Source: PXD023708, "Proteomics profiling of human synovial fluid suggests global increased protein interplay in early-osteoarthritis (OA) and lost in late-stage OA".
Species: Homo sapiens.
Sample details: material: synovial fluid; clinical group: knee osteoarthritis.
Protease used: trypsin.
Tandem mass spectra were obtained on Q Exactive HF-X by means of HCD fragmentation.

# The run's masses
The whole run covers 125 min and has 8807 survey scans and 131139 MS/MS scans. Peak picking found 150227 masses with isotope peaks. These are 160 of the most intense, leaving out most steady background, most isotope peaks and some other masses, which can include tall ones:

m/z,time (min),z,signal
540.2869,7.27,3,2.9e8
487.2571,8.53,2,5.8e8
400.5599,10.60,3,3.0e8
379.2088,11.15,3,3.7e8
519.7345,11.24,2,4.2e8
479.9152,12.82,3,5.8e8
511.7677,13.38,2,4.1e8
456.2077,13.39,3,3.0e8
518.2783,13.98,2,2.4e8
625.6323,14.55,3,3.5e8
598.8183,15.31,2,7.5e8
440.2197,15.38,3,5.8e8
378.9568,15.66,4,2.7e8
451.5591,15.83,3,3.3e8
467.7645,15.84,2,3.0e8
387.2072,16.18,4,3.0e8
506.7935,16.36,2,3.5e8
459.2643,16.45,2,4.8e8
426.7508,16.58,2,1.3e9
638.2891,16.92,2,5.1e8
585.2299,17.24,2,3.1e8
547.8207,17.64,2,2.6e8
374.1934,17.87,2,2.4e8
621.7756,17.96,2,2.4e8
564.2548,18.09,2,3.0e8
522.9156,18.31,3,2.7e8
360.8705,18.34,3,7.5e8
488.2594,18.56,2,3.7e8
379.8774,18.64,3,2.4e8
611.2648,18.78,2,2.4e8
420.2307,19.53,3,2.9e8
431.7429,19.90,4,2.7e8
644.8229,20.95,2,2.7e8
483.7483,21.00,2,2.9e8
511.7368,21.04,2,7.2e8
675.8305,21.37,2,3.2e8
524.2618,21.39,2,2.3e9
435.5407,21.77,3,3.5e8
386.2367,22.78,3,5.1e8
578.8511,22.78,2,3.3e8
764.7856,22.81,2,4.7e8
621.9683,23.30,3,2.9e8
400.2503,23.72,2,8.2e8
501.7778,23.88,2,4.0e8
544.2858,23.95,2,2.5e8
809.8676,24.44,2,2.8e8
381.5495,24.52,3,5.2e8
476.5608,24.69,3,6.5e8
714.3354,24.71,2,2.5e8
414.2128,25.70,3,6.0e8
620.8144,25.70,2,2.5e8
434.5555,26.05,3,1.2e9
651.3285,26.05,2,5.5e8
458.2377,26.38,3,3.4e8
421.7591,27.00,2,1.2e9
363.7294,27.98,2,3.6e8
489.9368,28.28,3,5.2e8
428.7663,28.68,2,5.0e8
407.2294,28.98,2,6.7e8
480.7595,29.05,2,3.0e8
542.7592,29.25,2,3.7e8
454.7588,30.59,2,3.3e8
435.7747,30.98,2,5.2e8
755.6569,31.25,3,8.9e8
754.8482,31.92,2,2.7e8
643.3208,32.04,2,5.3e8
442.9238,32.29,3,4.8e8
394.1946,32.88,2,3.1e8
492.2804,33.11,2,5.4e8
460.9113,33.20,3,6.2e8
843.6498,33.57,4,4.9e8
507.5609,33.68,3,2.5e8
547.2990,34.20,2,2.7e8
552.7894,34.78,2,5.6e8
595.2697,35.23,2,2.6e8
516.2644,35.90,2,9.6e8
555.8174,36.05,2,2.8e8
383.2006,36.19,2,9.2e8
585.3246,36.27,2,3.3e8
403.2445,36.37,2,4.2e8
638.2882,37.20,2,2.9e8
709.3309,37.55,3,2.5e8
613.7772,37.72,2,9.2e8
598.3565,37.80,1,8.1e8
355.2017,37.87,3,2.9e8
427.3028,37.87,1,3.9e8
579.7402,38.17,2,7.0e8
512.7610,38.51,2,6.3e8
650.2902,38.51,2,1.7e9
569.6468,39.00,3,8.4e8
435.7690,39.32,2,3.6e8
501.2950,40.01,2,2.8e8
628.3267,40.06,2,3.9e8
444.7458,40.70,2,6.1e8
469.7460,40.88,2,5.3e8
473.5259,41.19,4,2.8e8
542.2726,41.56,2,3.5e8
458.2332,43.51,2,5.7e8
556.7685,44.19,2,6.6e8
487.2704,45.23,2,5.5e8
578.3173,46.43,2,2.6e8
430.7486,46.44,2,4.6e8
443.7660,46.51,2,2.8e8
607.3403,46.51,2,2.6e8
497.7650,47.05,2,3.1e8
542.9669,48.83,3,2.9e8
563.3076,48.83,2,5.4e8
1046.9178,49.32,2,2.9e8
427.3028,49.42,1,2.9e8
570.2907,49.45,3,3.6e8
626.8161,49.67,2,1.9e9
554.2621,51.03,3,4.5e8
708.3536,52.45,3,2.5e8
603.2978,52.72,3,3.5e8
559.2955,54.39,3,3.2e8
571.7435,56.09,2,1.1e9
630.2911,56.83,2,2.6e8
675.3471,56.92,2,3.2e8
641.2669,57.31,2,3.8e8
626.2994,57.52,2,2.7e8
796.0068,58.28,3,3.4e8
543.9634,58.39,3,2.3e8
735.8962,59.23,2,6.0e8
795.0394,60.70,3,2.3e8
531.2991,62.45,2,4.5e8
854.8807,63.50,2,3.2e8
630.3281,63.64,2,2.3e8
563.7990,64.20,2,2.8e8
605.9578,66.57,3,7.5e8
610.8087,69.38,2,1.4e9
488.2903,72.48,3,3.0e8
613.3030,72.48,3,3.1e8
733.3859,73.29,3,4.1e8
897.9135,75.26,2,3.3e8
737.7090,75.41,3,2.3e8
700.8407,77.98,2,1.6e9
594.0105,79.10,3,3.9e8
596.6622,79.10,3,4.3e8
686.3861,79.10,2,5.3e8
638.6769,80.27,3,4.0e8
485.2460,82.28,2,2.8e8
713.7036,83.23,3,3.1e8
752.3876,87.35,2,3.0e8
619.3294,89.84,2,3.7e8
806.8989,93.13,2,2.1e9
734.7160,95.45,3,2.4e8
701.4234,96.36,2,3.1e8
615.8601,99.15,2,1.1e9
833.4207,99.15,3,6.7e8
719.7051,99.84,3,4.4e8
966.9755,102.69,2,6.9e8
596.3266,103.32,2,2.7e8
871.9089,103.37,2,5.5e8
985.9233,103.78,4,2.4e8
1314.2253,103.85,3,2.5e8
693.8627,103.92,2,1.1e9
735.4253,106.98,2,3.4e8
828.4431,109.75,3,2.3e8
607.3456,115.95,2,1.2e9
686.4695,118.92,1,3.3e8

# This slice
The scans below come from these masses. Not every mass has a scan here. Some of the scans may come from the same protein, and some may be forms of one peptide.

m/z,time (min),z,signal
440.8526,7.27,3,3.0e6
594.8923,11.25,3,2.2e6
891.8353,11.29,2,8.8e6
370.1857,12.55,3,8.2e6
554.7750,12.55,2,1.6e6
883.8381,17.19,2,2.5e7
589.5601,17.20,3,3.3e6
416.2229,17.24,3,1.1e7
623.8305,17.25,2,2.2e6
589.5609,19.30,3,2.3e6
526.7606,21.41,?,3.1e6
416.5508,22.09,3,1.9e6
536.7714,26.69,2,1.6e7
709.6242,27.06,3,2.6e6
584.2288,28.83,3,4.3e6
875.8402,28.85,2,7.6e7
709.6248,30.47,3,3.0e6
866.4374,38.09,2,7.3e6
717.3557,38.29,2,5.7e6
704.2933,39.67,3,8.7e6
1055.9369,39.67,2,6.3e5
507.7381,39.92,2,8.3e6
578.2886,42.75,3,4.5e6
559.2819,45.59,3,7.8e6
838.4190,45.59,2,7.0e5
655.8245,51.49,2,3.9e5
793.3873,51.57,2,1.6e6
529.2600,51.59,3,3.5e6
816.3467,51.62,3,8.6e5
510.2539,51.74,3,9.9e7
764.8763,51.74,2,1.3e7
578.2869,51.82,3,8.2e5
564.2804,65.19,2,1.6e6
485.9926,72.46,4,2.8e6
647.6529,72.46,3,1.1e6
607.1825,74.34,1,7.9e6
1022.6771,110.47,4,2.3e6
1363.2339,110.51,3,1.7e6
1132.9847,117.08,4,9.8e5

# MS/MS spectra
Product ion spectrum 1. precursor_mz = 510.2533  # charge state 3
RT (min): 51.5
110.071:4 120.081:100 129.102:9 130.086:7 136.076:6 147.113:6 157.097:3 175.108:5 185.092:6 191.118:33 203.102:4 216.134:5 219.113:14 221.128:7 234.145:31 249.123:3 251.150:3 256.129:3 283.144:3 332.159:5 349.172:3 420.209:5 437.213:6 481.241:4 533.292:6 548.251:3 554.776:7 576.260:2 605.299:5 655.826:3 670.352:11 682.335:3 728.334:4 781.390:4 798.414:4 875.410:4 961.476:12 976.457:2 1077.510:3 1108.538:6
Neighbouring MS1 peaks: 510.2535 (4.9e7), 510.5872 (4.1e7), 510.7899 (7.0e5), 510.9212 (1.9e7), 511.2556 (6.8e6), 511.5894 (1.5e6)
Best hit: FATTFYQHLADSK (0.99)
Protein: Antithrombin-III (SERPINC1, P01008)
Marked peaks: y1 (147.113), y2 (234.145), y3 (349.172), y4 (420.209), y5 (533.292), y6 (670.352), y7 (798.414), y8 (961.476), y8(2+) (481.241), y9 (1108.538), y9(2+) (554.776), y10(2+) (605.299), y11(2+) (655.826), b2 (219.113), y1-H2O (129.102), y1-NH3 (130.086), y2-H2O (216.134), y7-NH3 (781.390), y12-H2O(2+) (682.335), a2 (191.118), TT-CO internal (175.108), TT-H2O internal (185.092), TT internal (203.102), TF-CO internal (221.128), TF internal (249.123), HL internal (251.150), HLAD internal (437.213), FYQH internal (576.260), Imm-H (110.071), Imm-F (120.081), Imm-Y (136.076)

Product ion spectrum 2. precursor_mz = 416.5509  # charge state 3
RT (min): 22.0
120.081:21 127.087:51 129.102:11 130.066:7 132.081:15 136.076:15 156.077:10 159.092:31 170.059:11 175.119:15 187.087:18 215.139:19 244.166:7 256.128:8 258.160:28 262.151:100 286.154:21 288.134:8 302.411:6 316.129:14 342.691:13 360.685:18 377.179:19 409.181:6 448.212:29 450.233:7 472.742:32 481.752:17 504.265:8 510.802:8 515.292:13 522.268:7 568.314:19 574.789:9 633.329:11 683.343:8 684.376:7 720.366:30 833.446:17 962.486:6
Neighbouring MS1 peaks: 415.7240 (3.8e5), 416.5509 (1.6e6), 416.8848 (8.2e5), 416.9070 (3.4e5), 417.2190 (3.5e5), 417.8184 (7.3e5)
Best hit: VWELSK[Carboxymethyl]ANSR (0.70); else anything else (0.30)
Protein: Antithrombin-III (SERPINC1, P01008), if the peptide is right
Marked peaks: y1 (175.119), y2 (262.151), y5 (633.329), y6 (720.366), y6(2+) (360.685), y7 (833.446), y8 (962.486), y8(2+) (481.752), y9(2+) (574.789), b2 (286.154), y8-H2O(2+) (472.742), a2 (258.160), WE-CO internal (288.134), WE internal (316.129), Imm-W (159.092)

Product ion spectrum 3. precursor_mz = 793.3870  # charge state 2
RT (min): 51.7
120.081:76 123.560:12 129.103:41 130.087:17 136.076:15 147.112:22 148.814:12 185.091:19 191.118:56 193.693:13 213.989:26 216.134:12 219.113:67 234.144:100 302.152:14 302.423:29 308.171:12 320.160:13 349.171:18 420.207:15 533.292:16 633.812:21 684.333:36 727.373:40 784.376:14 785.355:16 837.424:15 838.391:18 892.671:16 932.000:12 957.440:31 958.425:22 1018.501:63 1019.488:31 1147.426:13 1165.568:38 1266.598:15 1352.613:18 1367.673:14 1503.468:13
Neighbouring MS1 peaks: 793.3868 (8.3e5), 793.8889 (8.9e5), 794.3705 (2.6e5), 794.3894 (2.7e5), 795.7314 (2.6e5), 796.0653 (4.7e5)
Relative to scan 1, the neutral mass is about 57.02 Da heavier. Recurring here: scan 1's b2, y1, y2, y3, y4 and y5. Moved by the same mass, divided by the ion's charge: that scan's y6 to 727.373, y8 to 1018.501, y9 to 1165.568, y10(2+) to 633.812, y11(2+) to 684.333.
Best hit: FATTFYQH[Carbamidomethyl]LADSK (0.90)
Protein: Antithrombin-III (SERPINC1, P01008)
Marked peaks: y1 (147.112), y2 (234.144), y3 (349.171), y4 (420.207), y5 (533.292), y6 (727.373), y8 (1018.501), y9 (1165.568), y10 (1266.598), y10(2+) (633.812), y11 (1367.673), y11(2+) (684.333), b2 (219.113), b3 (320.160), b11 (1352.613), y1-H2O (129.103), y1-NH3 (130.087), y2-H2O (216.134), y7-H2O (837.424), b3-H2O (302.152), a2 (191.118), precursor-H2O(2+) (784.376), H[Carbamidomethyl]L internal (308.171), Imm-F (120.081), Imm-Y (136.076)

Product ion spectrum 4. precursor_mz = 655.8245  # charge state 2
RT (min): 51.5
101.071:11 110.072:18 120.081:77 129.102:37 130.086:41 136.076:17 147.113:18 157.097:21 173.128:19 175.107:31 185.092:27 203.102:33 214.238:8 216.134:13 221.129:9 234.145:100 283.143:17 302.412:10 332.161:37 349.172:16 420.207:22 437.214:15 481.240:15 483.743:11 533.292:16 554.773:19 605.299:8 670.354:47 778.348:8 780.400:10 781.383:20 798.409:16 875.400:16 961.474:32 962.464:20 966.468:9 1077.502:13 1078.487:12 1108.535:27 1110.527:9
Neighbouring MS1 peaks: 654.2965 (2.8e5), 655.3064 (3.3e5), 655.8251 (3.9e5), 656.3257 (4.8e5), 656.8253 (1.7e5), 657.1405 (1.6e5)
Relative to scan 1, the neutral mass is about 218.10 Da lighter. Recurring here: scan 1's y5, y6, y7, y8, y8(2+), y9, y9(2+) and y10(2+).
Best hit: TTFYQHLADSK (0.99)
Protein: Antithrombin-III (SERPINC1, P01008)
Marked peaks: y1 (147.113), y2 (234.145), y3 (349.172), y4 (420.207), y5 (533.292), y6 (670.354), y7 (798.409), y8 (961.474), y8(2+) (481.240), y9 (1108.535), y9(2+) (554.773), y10(2+) (605.299), b2 (203.102), b6 (778.348), b8 (962.464), b9 (1077.502), y1-H2O (129.102), y1-NH3 (130.086), y2-H2O (216.134), y7-H2O (780.400), y7-NH3 (781.383), b2-H2O (185.092), b3-H2O (332.161), b7-H2O(2+) (437.214), a2 (175.107), Imm-Q (101.071), Imm-H (110.072), Imm-F (120.081), Imm-Y (136.076)

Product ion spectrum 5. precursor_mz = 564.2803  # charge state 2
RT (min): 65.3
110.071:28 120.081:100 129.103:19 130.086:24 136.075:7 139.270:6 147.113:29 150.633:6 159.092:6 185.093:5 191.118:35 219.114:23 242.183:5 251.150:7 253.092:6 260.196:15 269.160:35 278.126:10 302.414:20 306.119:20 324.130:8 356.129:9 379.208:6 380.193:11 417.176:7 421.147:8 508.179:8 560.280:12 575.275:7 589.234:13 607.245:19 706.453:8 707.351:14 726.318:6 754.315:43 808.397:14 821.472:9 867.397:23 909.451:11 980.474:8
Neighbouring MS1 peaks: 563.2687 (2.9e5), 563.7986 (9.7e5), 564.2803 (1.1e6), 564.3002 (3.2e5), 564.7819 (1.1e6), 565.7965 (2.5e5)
Relative to scan 1, the neutral mass is about 401.19 Da lighter. The peaks in common include scan 1's b2. Moved by the same mass: that scan's y6 to 269.160 (y2 here), y8 to 560.280 (y4 here), y9 to 707.351 (y5 here).
Best hit: FATTFYQHL (0.99)
Protein: Antithrombin-III (SERPINC1, P01008)
Marked peaks: y2 (269.160), y4 (560.280), y5 (707.351), y6 (808.397), y7 (909.451), y8 (980.474), b2 (219.114), y2-H2O (251.150), y3-H2O (379.208), y3-NH3 (380.193), a2 (191.118), Imm-H (110.071), Imm-F (120.081), Imm-Y (136.075)

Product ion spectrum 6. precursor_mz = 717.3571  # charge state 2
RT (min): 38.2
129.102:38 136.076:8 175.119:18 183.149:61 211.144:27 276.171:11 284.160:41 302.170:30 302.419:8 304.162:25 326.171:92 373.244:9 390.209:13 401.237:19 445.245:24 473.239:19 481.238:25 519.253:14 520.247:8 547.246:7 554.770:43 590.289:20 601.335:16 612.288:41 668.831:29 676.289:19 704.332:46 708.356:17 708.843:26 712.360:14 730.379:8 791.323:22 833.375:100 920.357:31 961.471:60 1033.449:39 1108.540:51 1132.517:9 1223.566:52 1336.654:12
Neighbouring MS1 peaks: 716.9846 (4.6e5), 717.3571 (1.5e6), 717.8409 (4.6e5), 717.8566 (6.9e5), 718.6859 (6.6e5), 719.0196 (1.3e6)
Best hit: PLDFKENAEQSR (0.99)
Protein: Antithrombin-III (SERPINC1, P01008)
Marked peaks: y1 (175.119), y3 (390.209), y4 (519.253), y5 (590.289), y6 (704.332), y7 (833.375), y8 (961.471), y8(2+) (481.238), y9 (1108.540), y9(2+) (554.770), y10 (1223.566), y10(2+) (612.288), y11 (1336.654), y11(2+) (668.831), b2 (211.144), b3 (326.171), b4 (473.239), b5 (601.335), b6 (730.379), b6-H2O (712.360), a2 (183.149), a4 (445.245), precursor-H2O(2+) (708.356), precursor-NH3(2+) (708.843), FK internal (276.171)

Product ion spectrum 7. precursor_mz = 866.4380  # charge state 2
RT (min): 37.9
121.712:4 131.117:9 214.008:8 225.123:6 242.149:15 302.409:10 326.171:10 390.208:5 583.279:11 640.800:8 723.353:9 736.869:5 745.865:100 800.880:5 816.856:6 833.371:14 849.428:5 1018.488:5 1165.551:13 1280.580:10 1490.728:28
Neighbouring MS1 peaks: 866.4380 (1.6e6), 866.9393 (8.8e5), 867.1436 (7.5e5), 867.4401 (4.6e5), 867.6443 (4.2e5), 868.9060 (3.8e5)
Best hit: LQPLDFK[Carbamidomethyl]ENAEQSR (0.40); else anything else (0.60)
Protein: Antithrombin-III (SERPINC1, P01008), if the peptide is right
Marked peaks: y3 (390.208), y7 (833.371), y8 (1018.488), y9 (1165.551), y9(2+) (583.279), y10 (1280.580), y10(2+) (640.800), y12 (1490.728), y12(2+) (745.865), b2 (242.149), y13-H2O(2+) (800.880), b2-NH3 (225.123), PLD internal (326.171)

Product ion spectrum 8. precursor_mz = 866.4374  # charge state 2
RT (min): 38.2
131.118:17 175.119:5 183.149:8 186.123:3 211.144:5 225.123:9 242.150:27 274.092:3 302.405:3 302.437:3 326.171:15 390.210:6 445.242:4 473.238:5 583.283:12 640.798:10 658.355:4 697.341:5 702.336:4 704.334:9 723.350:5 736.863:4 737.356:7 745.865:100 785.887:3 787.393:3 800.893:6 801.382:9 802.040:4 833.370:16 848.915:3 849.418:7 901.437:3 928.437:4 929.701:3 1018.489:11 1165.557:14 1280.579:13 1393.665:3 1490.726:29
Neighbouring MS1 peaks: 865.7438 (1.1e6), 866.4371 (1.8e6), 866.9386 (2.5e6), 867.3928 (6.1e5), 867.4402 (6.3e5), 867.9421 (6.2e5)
Compared with scan 6, the neutral mass is about 298.16 Da heavier. Shared peaks include that scan's y1, y3, y6 and y7.
Best hit: LQPLDFK[Carbamidomethyl]ENAEQSR (0.75); else anything else (0.25)
Protein: Antithrombin-III (SERPINC1, P01008), if the peptide is right
Marked peaks: y1 (175.119), y3 (390.210), y6 (704.334), y7 (833.370), y8 (1018.489), y9 (1165.557), y9(2+) (583.283), y10 (1280.579), y10(2+) (640.798), y11 (1393.665), y11(2+) (697.341), y12 (1490.726), y12(2+) (745.865), b2 (242.150), y12-H2O(2+) (736.863), y12-NH3(2+) (737.356), y13-H2O(2+) (800.893), y13-NH3(2+) (801.382), b2-NH3 (225.123), PL-CO internal (183.149), PL internal (211.144), PLD internal (326.171), PLDF internal (473.238), PLDFK[Carbamidomethyl] internal (658.355), PLDFK[Carbamidomethyl]E internal (787.393)

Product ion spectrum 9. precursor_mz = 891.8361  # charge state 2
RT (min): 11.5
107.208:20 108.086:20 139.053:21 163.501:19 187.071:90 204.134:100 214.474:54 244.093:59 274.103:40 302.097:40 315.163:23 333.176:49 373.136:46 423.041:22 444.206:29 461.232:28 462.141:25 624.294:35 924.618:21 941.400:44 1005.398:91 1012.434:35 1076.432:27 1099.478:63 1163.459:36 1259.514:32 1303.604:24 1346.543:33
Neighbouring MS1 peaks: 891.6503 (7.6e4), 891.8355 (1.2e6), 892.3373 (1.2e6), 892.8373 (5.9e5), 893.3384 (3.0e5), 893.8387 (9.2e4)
Best hit: ADGESC[Carbamidomethyl]SASM[Oxidation]M[Oxidation]YQEGK (0.99)
Protein: Antithrombin-III (SERPINC1, P01008)
Marked peaks: y2 (204.134), y3 (333.176), y4 (461.232), y5 (624.294), y8 (1005.398), y9 (1076.432), y10 (1163.459), b2 (187.071), b3 (244.093), b4 (373.136), y3-H2O (315.163), y4-NH3 (444.206), y8-CH4SO (941.400), y9-CH4SO (1012.434), GES internal (274.103), DGE internal (302.097)

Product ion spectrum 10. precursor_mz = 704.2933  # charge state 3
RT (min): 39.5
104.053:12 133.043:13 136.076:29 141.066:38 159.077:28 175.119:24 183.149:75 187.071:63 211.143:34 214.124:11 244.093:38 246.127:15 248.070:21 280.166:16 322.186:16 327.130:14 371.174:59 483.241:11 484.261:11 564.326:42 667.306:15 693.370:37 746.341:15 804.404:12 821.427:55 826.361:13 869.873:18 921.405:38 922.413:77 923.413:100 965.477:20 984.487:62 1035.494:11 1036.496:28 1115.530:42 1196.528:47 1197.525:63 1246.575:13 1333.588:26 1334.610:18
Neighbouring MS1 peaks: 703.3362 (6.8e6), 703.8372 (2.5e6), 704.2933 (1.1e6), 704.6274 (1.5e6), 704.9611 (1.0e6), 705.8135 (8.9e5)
Best hit: ADGESC[Carbamidomethyl]SASMMYQEGK[Carbamidomethyl]FR (0.75); else anything else (0.25)
Protein: Antithrombin-III (SERPINC1, P01008), if the peptide is right
Marked peaks: y1 (175.119), y2 (322.186), y4 (564.326), y5 (693.370), y6 (821.427), y7 (984.487), y8 (1115.530), y9 (1246.575), y10(2+) (667.306), y12(2+) (746.341), y13(2+) (826.361), y14(2+) (869.873), b2 (187.071), b3 (244.093), y6-NH3 (804.404), a2 (159.077), SC[Carbamidomethyl] internal (248.070), Imm-M (104.053), Imm-C(cam) (133.043), Imm-Y (136.076)

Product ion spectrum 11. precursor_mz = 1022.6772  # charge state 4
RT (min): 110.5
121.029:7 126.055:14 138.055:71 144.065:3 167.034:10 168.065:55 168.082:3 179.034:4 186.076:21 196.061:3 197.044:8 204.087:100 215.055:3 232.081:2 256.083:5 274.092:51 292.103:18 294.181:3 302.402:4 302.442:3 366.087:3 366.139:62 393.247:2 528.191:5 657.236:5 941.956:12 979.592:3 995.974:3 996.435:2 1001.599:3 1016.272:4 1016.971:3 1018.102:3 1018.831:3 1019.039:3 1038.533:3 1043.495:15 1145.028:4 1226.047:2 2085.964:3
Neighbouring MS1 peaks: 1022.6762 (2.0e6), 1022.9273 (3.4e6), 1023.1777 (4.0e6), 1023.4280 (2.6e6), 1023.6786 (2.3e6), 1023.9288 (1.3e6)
Best hit: LGAC[Carbamidomethyl]N[Glycan:HexNAc4Hex5NeuAc2]DTLQQLM[Oxidation]EVFK (0.90)
Protein: Antithrombin-III (SERPINC1, P01008)
Marked peaks: y2 (294.181), y3 (393.247), y8 (1038.533), ox HexNAc fragment (138.055), ox HexNAc fragment (144.065), ox HexNAc-2H2O (168.065), ox HexNAc-H2O (186.076), ox HexNAc (204.087), ox NeuAc-H2O (274.092), ox NeuAc (292.103), ox HexHexNAc (366.139), ox Hex2HexNAc (528.191), ox HexHexNAcNeuAc (657.236), Y0(2+) (941.956), Y1(2+) (1043.495), Y2(2+) (1145.028), Y3(2+) (1226.047), Y1 (2085.964)

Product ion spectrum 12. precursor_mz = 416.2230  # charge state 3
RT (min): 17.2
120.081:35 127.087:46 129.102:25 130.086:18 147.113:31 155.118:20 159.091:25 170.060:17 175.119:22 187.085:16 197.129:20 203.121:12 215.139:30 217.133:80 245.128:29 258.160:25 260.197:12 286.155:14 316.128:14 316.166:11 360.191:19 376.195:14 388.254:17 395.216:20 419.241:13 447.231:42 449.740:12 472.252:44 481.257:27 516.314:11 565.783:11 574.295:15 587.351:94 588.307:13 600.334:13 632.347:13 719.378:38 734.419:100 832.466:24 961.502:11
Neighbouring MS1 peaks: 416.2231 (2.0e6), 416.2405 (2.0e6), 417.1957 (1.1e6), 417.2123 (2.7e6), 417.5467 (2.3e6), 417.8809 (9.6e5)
Best hit: VWELSK[Carbamidomethyl]ANSR (0.90)
Protein: Antithrombin-III (SERPINC1, P01008)
Marked peaks: y1 (175.119), y3 (376.195), y4 (447.231), y5 (632.347), y6 (719.378), y6(2+) (360.191), y7 (832.466), y8 (961.502), y8(2+) (481.257), y9(2+) (574.295), b2 (286.155), y8-H2O(2+) (472.252), y9-NH3(2+) (565.783), a2 (258.160), Imm-W (159.091)

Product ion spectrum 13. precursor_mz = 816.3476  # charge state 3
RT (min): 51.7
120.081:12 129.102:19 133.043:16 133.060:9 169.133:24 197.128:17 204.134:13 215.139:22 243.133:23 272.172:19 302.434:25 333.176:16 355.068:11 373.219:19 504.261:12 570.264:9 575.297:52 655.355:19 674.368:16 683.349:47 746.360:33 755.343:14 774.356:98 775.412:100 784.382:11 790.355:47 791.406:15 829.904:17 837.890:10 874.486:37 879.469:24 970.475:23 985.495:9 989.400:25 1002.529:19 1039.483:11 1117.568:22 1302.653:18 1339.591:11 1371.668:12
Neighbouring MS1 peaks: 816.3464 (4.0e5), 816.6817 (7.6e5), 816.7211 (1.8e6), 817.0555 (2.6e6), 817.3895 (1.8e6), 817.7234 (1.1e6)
Best hit: ELFYKADGESC[Carbamidomethyl]SASM[Oxidation]MYQEGK (0.80); else ELFYKADGESC[Carbamidomethyl]SASMM[Oxidation]YQEGK (0.05)
The site of the modification is ambiguous.
Protein: Antithrombin-III (SERPINC1, P01008)
Marked peaks (first sequence): y2 (204.134), y3 (333.176), y6 (755.343), y8 (989.400), b2 (243.133), y1-H2O (129.102), a2 (215.139), Imm-F (120.081), Imm-C(cam) (133.043)

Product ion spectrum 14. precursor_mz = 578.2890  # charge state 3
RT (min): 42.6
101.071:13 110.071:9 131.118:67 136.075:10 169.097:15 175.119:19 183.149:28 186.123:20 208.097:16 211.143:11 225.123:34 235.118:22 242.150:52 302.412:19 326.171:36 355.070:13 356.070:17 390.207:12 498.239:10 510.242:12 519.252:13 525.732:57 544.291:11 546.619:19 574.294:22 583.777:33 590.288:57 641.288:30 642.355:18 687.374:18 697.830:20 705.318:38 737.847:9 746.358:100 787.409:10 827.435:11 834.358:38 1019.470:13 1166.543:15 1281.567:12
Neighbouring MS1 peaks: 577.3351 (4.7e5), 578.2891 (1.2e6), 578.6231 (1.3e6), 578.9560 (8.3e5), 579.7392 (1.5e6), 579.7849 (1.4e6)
Relative to scan 6, this peptide measures about 299.15 Da heavier. The peaks in common include scan 6's y1, y3, y4 and y5.
Best hit: LQPLDFK[Carboxymethyl]ENAEQSR (0.70); else anything else (0.30)
Protein: Antithrombin-III (SERPINC1, P01008), if the peptide is right
Marked peaks: y1 (175.119), y3 (390.207), y4 (519.252), y5 (590.288), y8 (1019.470), y8(2+) (510.242), y9 (1166.543), y9(2+) (583.777), y10 (1281.567), y10(2+) (641.288), y11(2+) (697.830), y12(2+) (746.358), b2 (242.150), y12-NH3(2+) (737.847), b2-NH3 (225.123), PL-CO internal (183.149), PL internal (211.143), PLD internal (326.171), Imm-Q (101.071)

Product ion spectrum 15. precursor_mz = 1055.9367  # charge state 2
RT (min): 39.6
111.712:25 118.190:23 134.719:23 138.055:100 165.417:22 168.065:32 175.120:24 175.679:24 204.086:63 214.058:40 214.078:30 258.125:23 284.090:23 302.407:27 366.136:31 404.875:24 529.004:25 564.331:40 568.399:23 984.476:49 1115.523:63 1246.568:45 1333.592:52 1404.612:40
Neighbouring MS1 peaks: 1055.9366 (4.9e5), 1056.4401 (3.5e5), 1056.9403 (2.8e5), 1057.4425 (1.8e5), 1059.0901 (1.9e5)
Best hit: ADGESC[Carbamidomethyl]SASMMYQEGK[Carbamidomethyl]FR (0.35); else anything else (0.65)
Protein: Antithrombin-III (SERPINC1, P01008), if the peptide is right
Marked peaks: y1 (175.120), y4 (564.331), y7 (984.476), y8 (1115.523), y9 (1246.568), y10 (1333.592), y11 (1404.612)

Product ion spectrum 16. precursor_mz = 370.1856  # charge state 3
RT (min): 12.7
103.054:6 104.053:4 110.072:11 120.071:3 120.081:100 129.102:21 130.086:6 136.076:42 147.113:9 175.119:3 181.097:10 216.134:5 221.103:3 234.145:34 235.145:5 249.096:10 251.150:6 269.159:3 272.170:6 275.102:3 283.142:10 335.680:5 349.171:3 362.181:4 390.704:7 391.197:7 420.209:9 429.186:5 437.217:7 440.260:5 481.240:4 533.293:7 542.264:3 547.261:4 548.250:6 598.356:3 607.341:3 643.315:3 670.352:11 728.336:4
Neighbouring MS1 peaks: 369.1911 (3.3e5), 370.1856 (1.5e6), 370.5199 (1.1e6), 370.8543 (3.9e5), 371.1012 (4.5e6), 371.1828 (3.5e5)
Relative to scan 4, this peptide measures about 202.10 Da lighter. The peaks in common include scan 4's y1, y2, y3, y4, y5, y6 and y8(2+).
Best hit: FYQHLADSK (0.99)
Protein: Antithrombin-III (SERPINC1, P01008)
Marked peaks: y1 (147.113), y2 (234.145), y3 (349.171), y4 (420.209), y5 (533.293), y6 (670.352), y6(2+) (335.680), y8(2+) (481.240), y1-H2O (129.102), y1-NH3 (130.086), y2-H2O (216.134), y7-H2O(2+) (390.704), y7-NH3(2+) (391.197), a2 (283.142), HL internal (251.150), YQH internal (429.186), HLAD internal (437.217), Imm-H (110.072), Imm-F (120.081), Imm-Y (136.076)

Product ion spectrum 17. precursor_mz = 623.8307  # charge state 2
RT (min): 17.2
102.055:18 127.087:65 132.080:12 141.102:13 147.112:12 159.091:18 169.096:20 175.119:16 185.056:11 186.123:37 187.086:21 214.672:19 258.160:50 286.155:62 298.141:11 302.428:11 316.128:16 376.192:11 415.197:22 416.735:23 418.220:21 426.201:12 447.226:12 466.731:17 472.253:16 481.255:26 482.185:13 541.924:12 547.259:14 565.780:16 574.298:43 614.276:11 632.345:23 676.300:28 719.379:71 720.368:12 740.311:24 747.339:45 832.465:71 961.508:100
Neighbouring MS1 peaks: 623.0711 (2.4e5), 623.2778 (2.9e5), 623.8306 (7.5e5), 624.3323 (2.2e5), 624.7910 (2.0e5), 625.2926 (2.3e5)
Same neutral mass as scan 12, at another charge and at about the same time. The peaks in common include scan 12's y3, y4, y5, y6, y7, y8, y8(2+) and y9(2+).
Best hit: VWELSK[Carbamidomethyl]ANSR (0.90)
Protein: Antithrombin-III (SERPINC1, P01008)
Marked peaks: y1 (175.119), y3 (376.192), y4 (447.226), y5 (632.345), y6 (719.379), y7 (832.465), y7(2+) (416.735), y8 (961.508), y8(2+) (481.255), y9(2+) (574.298), b2 (286.155), b3 (415.197), y8-H2O(2+) (472.253), y9-NH3(2+) (565.780), a2 (258.160), WE internal (316.128), Imm-E (102.055), Imm-W (159.091)

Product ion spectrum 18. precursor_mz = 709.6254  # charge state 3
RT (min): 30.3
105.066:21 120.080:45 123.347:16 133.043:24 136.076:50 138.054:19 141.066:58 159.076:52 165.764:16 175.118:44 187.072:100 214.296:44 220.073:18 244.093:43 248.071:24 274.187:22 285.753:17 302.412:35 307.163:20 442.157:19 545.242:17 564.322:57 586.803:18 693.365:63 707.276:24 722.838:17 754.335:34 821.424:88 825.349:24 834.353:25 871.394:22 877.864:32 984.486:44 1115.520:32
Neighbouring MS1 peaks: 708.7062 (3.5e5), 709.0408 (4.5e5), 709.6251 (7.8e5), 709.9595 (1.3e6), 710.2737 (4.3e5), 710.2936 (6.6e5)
Best hit: ADGESC[Carbamidomethyl]SASM[Oxidation]MYQEGK[Carbamidomethyl]FR (0.65); else anything else (0.35)
Protein: Antithrombin-III (SERPINC1, P01008), if the peptide is right
Marked peaks: y1 (175.118), y4 (564.322), y5 (693.365), y6 (821.424), y7 (984.486), y8 (1115.520), y12(2+) (754.335), y13(2+) (834.353), y14(2+) (877.864), b2 (187.072), b3 (244.093), y13-H2O(2+) (825.349), b5-H2O (442.157), a2 (159.076), SC[Carbamidomethyl]-CO internal (220.073), SC[Carbamidomethyl] internal (248.071), Imm-F (120.080), Imm-C(cam) (133.043), Imm-Y (136.076)

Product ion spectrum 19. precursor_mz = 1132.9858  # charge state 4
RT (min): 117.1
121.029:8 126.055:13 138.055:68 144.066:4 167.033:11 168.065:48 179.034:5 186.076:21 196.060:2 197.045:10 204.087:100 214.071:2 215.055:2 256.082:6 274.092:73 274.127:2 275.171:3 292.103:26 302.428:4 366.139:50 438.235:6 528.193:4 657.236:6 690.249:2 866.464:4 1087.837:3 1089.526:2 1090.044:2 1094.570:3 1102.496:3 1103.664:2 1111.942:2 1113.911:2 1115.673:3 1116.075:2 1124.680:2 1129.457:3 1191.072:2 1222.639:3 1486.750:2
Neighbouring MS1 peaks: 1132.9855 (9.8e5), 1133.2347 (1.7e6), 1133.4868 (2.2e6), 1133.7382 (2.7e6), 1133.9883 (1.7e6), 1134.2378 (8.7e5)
Best hit: SLTFN[Glycan:HexNAc4Hex5Fuc1NeuAc2]ETYQDISELVYGAK (0.90)
Protein: Antithrombin-III (SERPINC1, P01008)
Marked peaks: y3 (275.171), y4 (438.235), y8 (866.464), y10 (1094.570), y11 (1222.639), y13 (1486.750), ox HexNAc fragment (138.055), ox HexNAc fragment (144.066), ox HexNAc-2H2O (168.065), ox HexNAc-H2O (186.076), ox HexNAc (204.087), ox NeuAc-H2O (274.092), ox NeuAc (292.103), ox HexHexNAc (366.139), ox Hex2HexNAc (528.193), ox HexHexNAcNeuAc (657.236), Y0(2+) (1089.526), Y1(2+) (1191.072)

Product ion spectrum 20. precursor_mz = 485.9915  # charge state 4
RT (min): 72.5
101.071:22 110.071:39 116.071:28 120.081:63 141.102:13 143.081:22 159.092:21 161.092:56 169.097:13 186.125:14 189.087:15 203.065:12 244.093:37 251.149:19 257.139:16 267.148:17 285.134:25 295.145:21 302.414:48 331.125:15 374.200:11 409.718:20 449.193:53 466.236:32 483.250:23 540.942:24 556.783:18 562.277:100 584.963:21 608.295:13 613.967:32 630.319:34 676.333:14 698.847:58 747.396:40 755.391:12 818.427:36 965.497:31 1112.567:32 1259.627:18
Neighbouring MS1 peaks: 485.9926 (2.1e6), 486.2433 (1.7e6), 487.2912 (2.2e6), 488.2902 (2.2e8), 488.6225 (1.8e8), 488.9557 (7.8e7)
Best hit: TSDQIHFFFAK[Carbamidomethyl]LNC[Carbamidomethyl]R (0.90)
Protein: Antithrombin-III (SERPINC1, P01008)
Marked peaks: y3 (449.193), y4 (562.277), y5 (747.396), y5(2+) (374.200), y6 (818.427), y6(2+) (409.718), y7 (965.497), y7(2+) (483.250), y8 (1112.567), y8(2+) (556.783), y9 (1259.627), y9(2+) (630.319), y10(2+) (698.847), y10(3+) (466.236), y11(2+) (755.391), y13(3+) (584.963), y14(3+) (613.967), b2 (189.087), a2 (161.092), SD internal (203.065), DQ internal (244.093), IH internal (251.149), HF-CO internal (257.139), FF-CO internal (267.148), HF internal (285.134), FF internal (295.145), SDQ internal (331.125), Imm-Q (101.071), Imm-H (110.071), Imm-F (120.081)

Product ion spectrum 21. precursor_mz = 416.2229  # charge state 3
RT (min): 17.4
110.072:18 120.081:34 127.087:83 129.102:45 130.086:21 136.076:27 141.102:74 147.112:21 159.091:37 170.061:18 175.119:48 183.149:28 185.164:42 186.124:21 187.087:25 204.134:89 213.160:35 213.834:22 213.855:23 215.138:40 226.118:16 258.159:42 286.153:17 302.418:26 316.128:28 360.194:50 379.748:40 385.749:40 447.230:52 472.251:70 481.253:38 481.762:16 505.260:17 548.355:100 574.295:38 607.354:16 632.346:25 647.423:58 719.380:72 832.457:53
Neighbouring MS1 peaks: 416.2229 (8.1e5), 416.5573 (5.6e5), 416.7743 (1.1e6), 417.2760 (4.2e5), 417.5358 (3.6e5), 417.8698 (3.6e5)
Same neutral mass as scan 17, in a different charge state and at about the same time. The peaks in common include that scan's b2, y1, y4, y5, y6, y7, y8(2+) and y9(2+).
Best hit: VWELSK[Carbamidomethyl]ANSR (0.90)
Protein: Antithrombin-III (SERPINC1, P01008)
Marked peaks: y1 (175.119), y4 (447.230), y5 (632.346), y6 (719.380), y6(2+) (360.194), y7 (832.457), y8(2+) (481.253), y9(2+) (574.295), b2 (286.153), y8-H2O(2+) (472.251), a2 (258.159), Imm-W (159.091)

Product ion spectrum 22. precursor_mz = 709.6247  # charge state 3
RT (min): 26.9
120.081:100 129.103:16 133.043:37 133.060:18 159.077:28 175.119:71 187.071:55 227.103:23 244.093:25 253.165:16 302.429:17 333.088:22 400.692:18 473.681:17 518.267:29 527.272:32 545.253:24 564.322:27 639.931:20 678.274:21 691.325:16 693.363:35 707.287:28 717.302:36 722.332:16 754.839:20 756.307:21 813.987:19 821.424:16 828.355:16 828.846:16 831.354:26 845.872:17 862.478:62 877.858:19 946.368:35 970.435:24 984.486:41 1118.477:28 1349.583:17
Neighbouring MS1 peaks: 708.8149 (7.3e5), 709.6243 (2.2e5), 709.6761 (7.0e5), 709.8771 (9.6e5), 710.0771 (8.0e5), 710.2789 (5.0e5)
Best hit: ADGESC[Carbamidomethyl]SASMM[Oxidation]YQEGK[Carbamidomethyl]FR (0.45); else ADGESC[Carbamidomethyl]SASM[Oxidation]MYQEGK[Carbamidomethyl]FR (0.25); else anything else (0.30)
The site of the modification is ambiguous.
Protein: Antithrombin-III (SERPINC1, P01008), if the peptide is right
Marked peaks (first sequence): y1 (175.119), y4 (564.322), y5 (693.363), y6 (821.424), y7 (984.486), y10 (1349.583), y14(2+) (877.858), b2 (187.071), b3 (244.093), a2 (159.077), Imm-F (120.081), Imm-C(cam) (133.043)

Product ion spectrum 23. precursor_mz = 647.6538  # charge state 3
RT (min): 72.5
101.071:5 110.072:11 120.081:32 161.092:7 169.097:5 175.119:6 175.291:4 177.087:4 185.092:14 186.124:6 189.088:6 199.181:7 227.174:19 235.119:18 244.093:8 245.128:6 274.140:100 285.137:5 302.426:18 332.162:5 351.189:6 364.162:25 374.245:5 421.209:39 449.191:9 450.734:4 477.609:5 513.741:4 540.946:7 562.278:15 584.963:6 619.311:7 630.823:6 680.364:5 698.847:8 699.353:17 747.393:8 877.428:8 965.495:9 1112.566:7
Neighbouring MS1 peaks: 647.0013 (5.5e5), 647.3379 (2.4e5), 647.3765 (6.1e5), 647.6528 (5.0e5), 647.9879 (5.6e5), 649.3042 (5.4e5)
The same neutral mass as scan 20, in a different charge state and at about the same time. Shared peaks include scan 20's b2, y3, y4, y5, y7, y8 and y10(2+).
Best hit: TSDQIHFFFAK[Carbamidomethyl]LNC[Carbamidomethyl]R (0.90)
Protein: Antithrombin-III (SERPINC1, P01008)
Marked peaks: y1 (175.119), y3 (449.191), y4 (562.278), y5 (747.393), y7 (965.495), y8 (1112.566), y10(2+) (698.847), b2 (189.088), a2 (161.092), Imm-Q (101.071), Imm-H (110.072), Imm-F (120.081)

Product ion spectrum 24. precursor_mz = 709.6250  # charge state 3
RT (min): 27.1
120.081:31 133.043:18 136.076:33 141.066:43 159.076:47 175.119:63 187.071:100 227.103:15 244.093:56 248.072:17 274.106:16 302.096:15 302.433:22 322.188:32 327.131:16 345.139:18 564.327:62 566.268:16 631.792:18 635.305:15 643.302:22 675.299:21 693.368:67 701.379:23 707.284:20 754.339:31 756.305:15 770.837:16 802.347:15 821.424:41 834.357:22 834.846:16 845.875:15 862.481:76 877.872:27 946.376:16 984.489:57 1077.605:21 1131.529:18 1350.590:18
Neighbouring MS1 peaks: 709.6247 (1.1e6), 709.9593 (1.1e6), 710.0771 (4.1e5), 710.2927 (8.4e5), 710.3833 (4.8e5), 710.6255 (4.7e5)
Best hit: ADGESC[Carbamidomethyl]SASMM[Oxidation]YQEGK[Carbamidomethyl]FR (0.70); else anything else (0.30)
Protein: Antithrombin-III (SERPINC1, P01008), if the peptide is right
Marked peaks: y1 (175.119), y2 (322.188), y4 (564.327), y5 (693.368), y6 (821.424), y7 (984.489), y8 (1131.529), y8(2+) (566.268), y9(2+) (631.792), y10(2+) (675.299), y12(2+) (754.339), y13(2+) (834.357), y14(2+) (877.872), b2 (187.071), b3 (244.093), y10-CH4SO(2+) (643.302), y14-CH4SO(2+) (845.875), a2 (159.076), SC[Carbamidomethyl] internal (248.072), GES internal (274.106), Imm-F (120.081), Imm-C(cam) (133.043), Imm-Y (136.076)

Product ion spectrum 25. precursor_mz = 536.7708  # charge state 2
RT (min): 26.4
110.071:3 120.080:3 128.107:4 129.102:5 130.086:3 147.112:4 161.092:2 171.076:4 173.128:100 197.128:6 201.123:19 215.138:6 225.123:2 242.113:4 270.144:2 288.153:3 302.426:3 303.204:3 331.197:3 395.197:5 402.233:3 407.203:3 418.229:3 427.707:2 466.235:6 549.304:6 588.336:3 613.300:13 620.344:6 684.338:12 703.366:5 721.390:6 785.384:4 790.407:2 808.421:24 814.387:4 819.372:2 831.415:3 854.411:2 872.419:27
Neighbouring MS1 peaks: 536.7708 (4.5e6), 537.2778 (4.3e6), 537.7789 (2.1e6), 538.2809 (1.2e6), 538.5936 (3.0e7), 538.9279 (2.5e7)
Best hit: SISTAFAM[Oxidation]TK (0.99)
Protein: Antithrombin-III (SERPINC1, P01008)
Marked peaks: y1 (147.112), y3 (395.197), y4 (466.235), y5 (613.300), y6 (684.338), y7 (785.384), y8 (872.419), b2 (201.123), b3 (288.153), y1-H2O (129.102), y1-NH3 (130.086), y3-CH4SO (331.197), y4-CH4SO (402.233), y5-CH4SO (549.304), y7-CH4SO (721.390), y8-CH4SO (808.421), y8-H2O (854.411), y8-H2O(2+) (427.707), b3-H2O (270.144), a2 (173.128), Imm-F (120.080)

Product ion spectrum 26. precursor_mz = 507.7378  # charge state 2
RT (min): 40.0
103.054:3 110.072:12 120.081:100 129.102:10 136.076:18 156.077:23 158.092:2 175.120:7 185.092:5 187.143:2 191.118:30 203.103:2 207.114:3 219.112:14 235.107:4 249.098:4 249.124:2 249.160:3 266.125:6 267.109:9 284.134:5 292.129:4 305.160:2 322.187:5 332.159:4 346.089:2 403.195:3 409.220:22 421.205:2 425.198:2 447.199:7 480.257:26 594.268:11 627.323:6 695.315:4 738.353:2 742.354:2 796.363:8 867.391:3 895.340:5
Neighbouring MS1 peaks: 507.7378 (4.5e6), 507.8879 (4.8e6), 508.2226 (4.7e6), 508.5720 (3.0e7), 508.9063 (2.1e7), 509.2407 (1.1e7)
Against scan 5, the neutral mass is about 113.09 Da lighter. Recurring here: scan 5's b2. Moved by the same mass: that scan's y2 to 156.077 (y1 here), y4 to 447.199 (y3 here), y5 to 594.268 (y4 here), y6 to 695.315 (y5 here), y7 to 796.363 (y6 here).
Best hit: FATTFYQH (0.99)
Protein: Antithrombin-III (SERPINC1, P01008)
Marked peaks: y1 (156.077), y2 (284.134), y3 (447.199), y4 (594.268), y5 (695.315), y6 (796.363), y7 (867.391), b2 (219.112), b4 (421.205), y2-H2O (266.125), y2-NH3 (267.109), y7-H2O(2+) (425.198), b4-H2O (403.195), a2 (191.118), TT-H2O internal (185.092), TT internal (203.103), TF internal (249.124), YQ internal (292.129), Imm-H (110.072), Imm-F (120.081), Imm-Y (136.076)

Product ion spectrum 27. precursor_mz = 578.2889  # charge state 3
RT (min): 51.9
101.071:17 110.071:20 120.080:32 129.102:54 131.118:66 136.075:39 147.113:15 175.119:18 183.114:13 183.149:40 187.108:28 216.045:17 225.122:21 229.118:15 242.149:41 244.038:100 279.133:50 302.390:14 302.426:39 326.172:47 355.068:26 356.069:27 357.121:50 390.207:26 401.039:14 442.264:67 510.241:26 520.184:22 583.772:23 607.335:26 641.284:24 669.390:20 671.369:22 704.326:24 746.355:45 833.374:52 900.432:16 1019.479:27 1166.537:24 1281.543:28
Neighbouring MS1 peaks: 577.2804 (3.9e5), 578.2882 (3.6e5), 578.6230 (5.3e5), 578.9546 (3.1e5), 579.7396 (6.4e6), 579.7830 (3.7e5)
Relative to scan 6, this peptide measures about 299.15 Da heavier. The peaks in common include scan 6's y1, y3, y6 and y7.
Best hit: LQPLDFK[Carboxymethyl]ENAEQSR (0.75); else anything else (0.25)
Protein: Antithrombin-III (SERPINC1, P01008), if the peptide is right
Marked peaks: y1 (175.119), y3 (390.207), y6 (704.326), y7 (833.374), y8 (1019.479), y8(2+) (510.241), y9 (1166.537), y9(2+) (583.772), y10(2+) (641.284), y12(2+) (746.355), b2 (242.149), b2-NH3 (225.122), PLD internal (326.172), Imm-Q (101.071), Imm-F (120.080)

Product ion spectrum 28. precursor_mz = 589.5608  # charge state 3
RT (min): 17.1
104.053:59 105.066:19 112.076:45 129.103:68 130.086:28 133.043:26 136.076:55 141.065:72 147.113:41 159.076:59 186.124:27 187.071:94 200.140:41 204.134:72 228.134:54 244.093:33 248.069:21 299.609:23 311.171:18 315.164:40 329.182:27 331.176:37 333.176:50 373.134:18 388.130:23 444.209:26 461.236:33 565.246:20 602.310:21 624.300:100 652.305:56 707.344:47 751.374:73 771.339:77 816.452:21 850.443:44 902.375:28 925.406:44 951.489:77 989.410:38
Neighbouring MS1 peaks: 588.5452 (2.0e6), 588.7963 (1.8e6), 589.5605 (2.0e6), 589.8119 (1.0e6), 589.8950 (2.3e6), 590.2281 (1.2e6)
Compared with scan 9, this peptide measures about 16.00 Da lighter. Shared peaks include scan 9's b2, b3, b4, y2, y3, y4 and y5. Shifted by that mass: that scan's y8 to 989.410.
Best hit: ADGESC[Carbamidomethyl]SASMM[Oxidation]YQEGK (0.95)
Protein: Antithrombin-III (SERPINC1, P01008)
Marked peaks: y1 (147.113), y2 (204.134), y3 (333.176), y4 (461.236), y5 (624.300), y6 (771.339), y7 (902.375), y8 (989.410), b2 (187.071), b3 (244.093), b4 (373.134), y1-H2O (129.103), y1-NH3 (130.086), y2-H2O (186.124), y3-H2O (315.164), y4-NH3 (444.209), y8-CH4SO (925.406), a2 (159.076), SC[Carbamidomethyl] internal (248.069), Imm-M (104.053), Imm-C(cam) (133.043), Imm-Y (136.076)

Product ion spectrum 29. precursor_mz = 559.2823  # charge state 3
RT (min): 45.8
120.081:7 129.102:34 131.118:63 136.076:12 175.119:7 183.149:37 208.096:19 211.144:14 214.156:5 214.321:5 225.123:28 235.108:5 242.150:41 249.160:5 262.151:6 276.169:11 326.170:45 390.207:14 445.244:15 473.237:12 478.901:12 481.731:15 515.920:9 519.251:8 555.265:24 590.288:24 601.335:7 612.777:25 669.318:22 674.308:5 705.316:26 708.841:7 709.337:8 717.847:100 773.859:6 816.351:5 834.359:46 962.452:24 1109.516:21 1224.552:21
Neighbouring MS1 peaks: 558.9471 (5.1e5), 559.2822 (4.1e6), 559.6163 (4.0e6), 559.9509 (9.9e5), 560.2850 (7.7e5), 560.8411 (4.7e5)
Against scan 6, the neutral mass is about 242.13 Da heavier. Shared peaks include that scan's y1, y3, y4 and y5.
Best hit: LQPLDFKEN[Deamidated]AEQSR (0.99)
Protein: Antithrombin-III (SERPINC1, P01008)
Marked peaks: y1 (175.119), y2 (262.151), y3 (390.207), y4 (519.251), y5 (590.288), y6 (705.316), y7 (834.359), y8 (962.452), y8(2+) (481.731), y9 (1109.516), y9(2+) (555.265), y10 (1224.552), y10(2+) (612.777), y11(2+) (669.318), y12(2+) (717.847), y12(3+) (478.901), b2 (242.150), y7-H2O (816.351), y12-H2O(2+) (708.841), y12-NH3(2+) (709.337), b2-NH3 (225.123), a2 (214.156), PL-CO internal (183.149), PL internal (211.144), FK internal (276.169), PLD internal (326.170), PLDF internal (473.237), PLDFK internal (601.335), Imm-F (120.081)

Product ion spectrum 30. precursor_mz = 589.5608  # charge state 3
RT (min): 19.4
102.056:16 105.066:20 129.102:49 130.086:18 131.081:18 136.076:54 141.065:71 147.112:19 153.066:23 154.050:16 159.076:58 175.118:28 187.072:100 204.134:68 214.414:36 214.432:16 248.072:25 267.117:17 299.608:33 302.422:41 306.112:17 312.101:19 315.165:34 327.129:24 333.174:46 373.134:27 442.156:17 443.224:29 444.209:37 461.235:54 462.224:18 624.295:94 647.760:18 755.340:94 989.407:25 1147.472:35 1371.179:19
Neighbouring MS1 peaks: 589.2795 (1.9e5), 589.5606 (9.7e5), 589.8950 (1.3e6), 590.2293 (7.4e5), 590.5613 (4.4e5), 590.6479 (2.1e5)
The same precursor as scan 28, but 2 min later. A modification may sit on another residue here, which would move the fragments between the two sites. Recurring here: that scan's b2, b4, y1, y2, y3, y4, y5 and y8.
Best hit: ADGESC[Carbamidomethyl]SASM[Oxidation]MYQEGK (0.98)
Protein: Antithrombin-III (SERPINC1, P01008)
Marked peaks: y1 (147.112), y2 (204.134), y3 (333.174), y4 (461.235), y5 (624.295), y6 (755.340), y8 (989.407), y10 (1147.472), b2 (187.072), b4 (373.134), y1-H2O (129.102), y1-NH3 (130.086), y3-H2O (315.165), y4-H2O (443.224), y4-NH3 (444.209), b5-H2O (442.156), a2 (159.076), SC[Carbamidomethyl] internal (248.072), ASM[Oxidation] internal (306.112), Imm-E (102.056), Imm-Y (136.076)

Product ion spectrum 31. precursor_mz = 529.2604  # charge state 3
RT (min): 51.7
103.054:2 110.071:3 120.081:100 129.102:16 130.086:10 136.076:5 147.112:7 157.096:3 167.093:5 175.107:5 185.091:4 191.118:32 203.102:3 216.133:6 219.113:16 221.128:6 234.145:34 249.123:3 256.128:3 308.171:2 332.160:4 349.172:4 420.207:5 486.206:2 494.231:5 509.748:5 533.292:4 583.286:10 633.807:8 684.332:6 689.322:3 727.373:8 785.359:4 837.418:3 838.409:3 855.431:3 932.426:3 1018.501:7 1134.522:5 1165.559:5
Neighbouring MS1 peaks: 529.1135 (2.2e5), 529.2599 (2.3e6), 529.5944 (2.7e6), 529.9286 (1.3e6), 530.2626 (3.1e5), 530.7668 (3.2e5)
The same neutral mass as scan 3, in a different charge state and at about the same time. Shared peaks include scan 3's y3, y4, y5, y6, y8, y9, y10(2+) and y11(2+).
Best hit: FATTFYQH[Carbamidomethyl]LADSK (0.90)
Protein: Antithrombin-III (SERPINC1, P01008)
Marked peaks: y1 (147.112), y2 (234.145), y3 (349.172), y4 (420.207), y5 (533.292), y6 (727.373), y7 (855.431), y8 (1018.501), y8(2+) (509.748), y9 (1165.559), y9(2+) (583.286), y10(2+) (633.807), y11(2+) (684.332), b2 (219.113), y1-H2O (129.102), y1-NH3 (130.086), y2-H2O (216.133), y7-H2O (837.418), y7-NH3 (838.409), a2 (191.118), TT-CO internal (175.107), TT-H2O internal (185.091), TT internal (203.102), TF-CO internal (221.128), TF internal (249.123), H[Carbamidomethyl]L internal (308.171), YQH[Carbamidomethyl] internal (486.206), Imm-H (110.071), Imm-F (120.081), Imm-Y (136.076)

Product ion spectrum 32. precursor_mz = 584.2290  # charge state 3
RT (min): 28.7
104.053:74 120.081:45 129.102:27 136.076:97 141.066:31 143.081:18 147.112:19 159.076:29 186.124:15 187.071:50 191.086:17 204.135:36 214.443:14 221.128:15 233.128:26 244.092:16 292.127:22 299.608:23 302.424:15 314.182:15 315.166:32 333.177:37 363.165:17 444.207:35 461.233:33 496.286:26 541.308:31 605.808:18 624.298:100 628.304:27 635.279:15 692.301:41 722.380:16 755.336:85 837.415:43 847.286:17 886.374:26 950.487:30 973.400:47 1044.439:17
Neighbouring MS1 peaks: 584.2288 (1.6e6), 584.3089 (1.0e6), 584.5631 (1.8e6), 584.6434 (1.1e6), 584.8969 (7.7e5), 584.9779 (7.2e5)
Relative to scan 28, the neutral mass is about 16.00 Da lighter. Recurring here: that scan's b2, b3, y1, y2, y3, y4 and y5. Shifted by that mass: scan 28's y6 to 755.336, y7 to 886.374, y8 to 973.400.
Best hit: ADGESC[Carbamidomethyl]SASMMYQEGK (0.99)
Protein: Antithrombin-III (SERPINC1, P01008)
Marked peaks: y1 (147.112), y2 (204.135), y3 (333.177), y4 (461.233), y5 (624.298), y6 (755.336), y7 (886.374), y8 (973.400), y9 (1044.439), b2 (187.071), b3 (244.092), y1-H2O (129.102), y2-H2O (186.124), y3-H2O (315.166), y4-NH3 (444.207), b9-H2O (847.286), a2 (159.076), YQ internal (292.127), Imm-M (104.053), Imm-Y (136.076)

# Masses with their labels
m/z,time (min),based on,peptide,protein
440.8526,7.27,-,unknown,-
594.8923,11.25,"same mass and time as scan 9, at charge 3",ADGESC[Carbamidomethyl]SASM[Oxidation]M[Oxidation]YQEGK,SERPINC1
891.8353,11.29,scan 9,ADGESC[Carbamidomethyl]SASM[Oxidation]M[Oxidation]YQEGK,SERPINC1
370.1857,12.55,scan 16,FYQHLADSK,SERPINC1
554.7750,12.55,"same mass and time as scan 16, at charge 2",FYQHLADSK,SERPINC1
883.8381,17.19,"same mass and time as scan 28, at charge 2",ADGESC[Carbamidomethyl]SASMM[Oxidation]YQEGK,SERPINC1
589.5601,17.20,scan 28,ADGESC[Carbamidomethyl]SASMM[Oxidation]YQEGK,SERPINC1
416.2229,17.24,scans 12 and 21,VWELSK[Carbamidomethyl]ANSR,SERPINC1
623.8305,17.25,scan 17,VWELSK[Carbamidomethyl]ANSR,SERPINC1
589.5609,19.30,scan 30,ADGESC[Carbamidomethyl]SASM[Oxidation]MYQEGK,SERPINC1
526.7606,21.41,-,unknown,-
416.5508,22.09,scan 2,VWELSK[Carboxymethyl]ANSR (uncertain),"SERPINC1, if the peptide is right"
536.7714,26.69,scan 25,SISTAFAM[Oxidation]TK,SERPINC1
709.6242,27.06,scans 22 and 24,ADGESC[Carbamidomethyl]SASMM[Oxidation]YQEGK[Carbamidomethyl]FR (uncertain),"SERPINC1, if the peptide is right"
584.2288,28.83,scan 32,ADGESC[Carbamidomethyl]SASMMYQEGK,SERPINC1
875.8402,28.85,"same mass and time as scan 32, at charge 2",ADGESC[Carbamidomethyl]SASMMYQEGK,SERPINC1
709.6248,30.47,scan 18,ADGESC[Carbamidomethyl]SASM[Oxidation]MYQEGK[Carbamidomethyl]FR (uncertain),"SERPINC1, if the peptide is right"
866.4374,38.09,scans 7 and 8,LQPLDFK[Carbamidomethyl]ENAEQSR (uncertain),"SERPINC1, if the peptide is right"
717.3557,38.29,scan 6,PLDFKENAEQSR,SERPINC1
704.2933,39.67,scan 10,ADGESC[Carbamidomethyl]SASMMYQEGK[Carbamidomethyl]FR (uncertain),"SERPINC1, if the peptide is right"
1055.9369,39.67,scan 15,ADGESC[Carbamidomethyl]SASMMYQEGK[Carbamidomethyl]FR (only a guess),"SERPINC1, if the peptide is right"
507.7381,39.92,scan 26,FATTFYQH,SERPINC1
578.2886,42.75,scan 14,LQPLDFK[Carboxymethyl]ENAEQSR (uncertain),"SERPINC1, if the peptide is right"
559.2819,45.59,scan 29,LQPLDFKEN[Deamidated]AEQSR,SERPINC1
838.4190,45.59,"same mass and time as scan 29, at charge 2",LQPLDFKEN[Deamidated]AEQSR,SERPINC1
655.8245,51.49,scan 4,TTFYQHLADSK,SERPINC1
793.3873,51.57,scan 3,FATTFYQH[Carbamidomethyl]LADSK,SERPINC1
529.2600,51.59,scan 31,FATTFYQH[Carbamidomethyl]LADSK,SERPINC1
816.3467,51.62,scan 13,ELFYKADGESC[Carbamidomethyl]SASM[Oxidation]MYQEGK (site uncertain),SERPINC1
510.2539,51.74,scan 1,FATTFYQHLADSK,SERPINC1
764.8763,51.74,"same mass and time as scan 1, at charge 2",FATTFYQHLADSK,SERPINC1
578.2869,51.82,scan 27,LQPLDFK[Carboxymethyl]ENAEQSR (uncertain),"SERPINC1, if the peptide is right"
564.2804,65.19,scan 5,FATTFYQHL,SERPINC1
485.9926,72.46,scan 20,TSDQIHFFFAK[Carbamidomethyl]LNC[Carbamidomethyl]R,SERPINC1
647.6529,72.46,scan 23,TSDQIHFFFAK[Carbamidomethyl]LNC[Carbamidomethyl]R,SERPINC1
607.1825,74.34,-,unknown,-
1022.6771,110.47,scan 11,LGAC[Carbamidomethyl]N[Glycan:HexNAc4Hex5NeuAc2]DTLQQLM[Oxidation]EVFK,SERPINC1
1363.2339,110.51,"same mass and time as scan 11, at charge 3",LGAC[Carbamidomethyl]N[Glycan:HexNAc4Hex5NeuAc2]DTLQQLM[Oxidation]EVFK,SERPINC1
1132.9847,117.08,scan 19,SLTFN[Glycan:HexNAc4Hex5Fuc1NeuAc2]ETYQDISELVYGAK,SERPINC1

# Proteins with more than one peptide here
- Scans 1, 3, 4, 5, 6, 9, 11, 12, 13, 16, 17, 19, 20, 21, 23, 25, 26, 28, 29, 30, 31 and 32: 14 peptides of Antithrombin-III (SERPINC1, P01008). These scans cover residues 80-102, 114-139, 147-161, 183-215 and 269-289 of its 464 residues. Scans 2, 7, 8, 10, 14, 15, 18, 22, 24 and 27 may belong here too.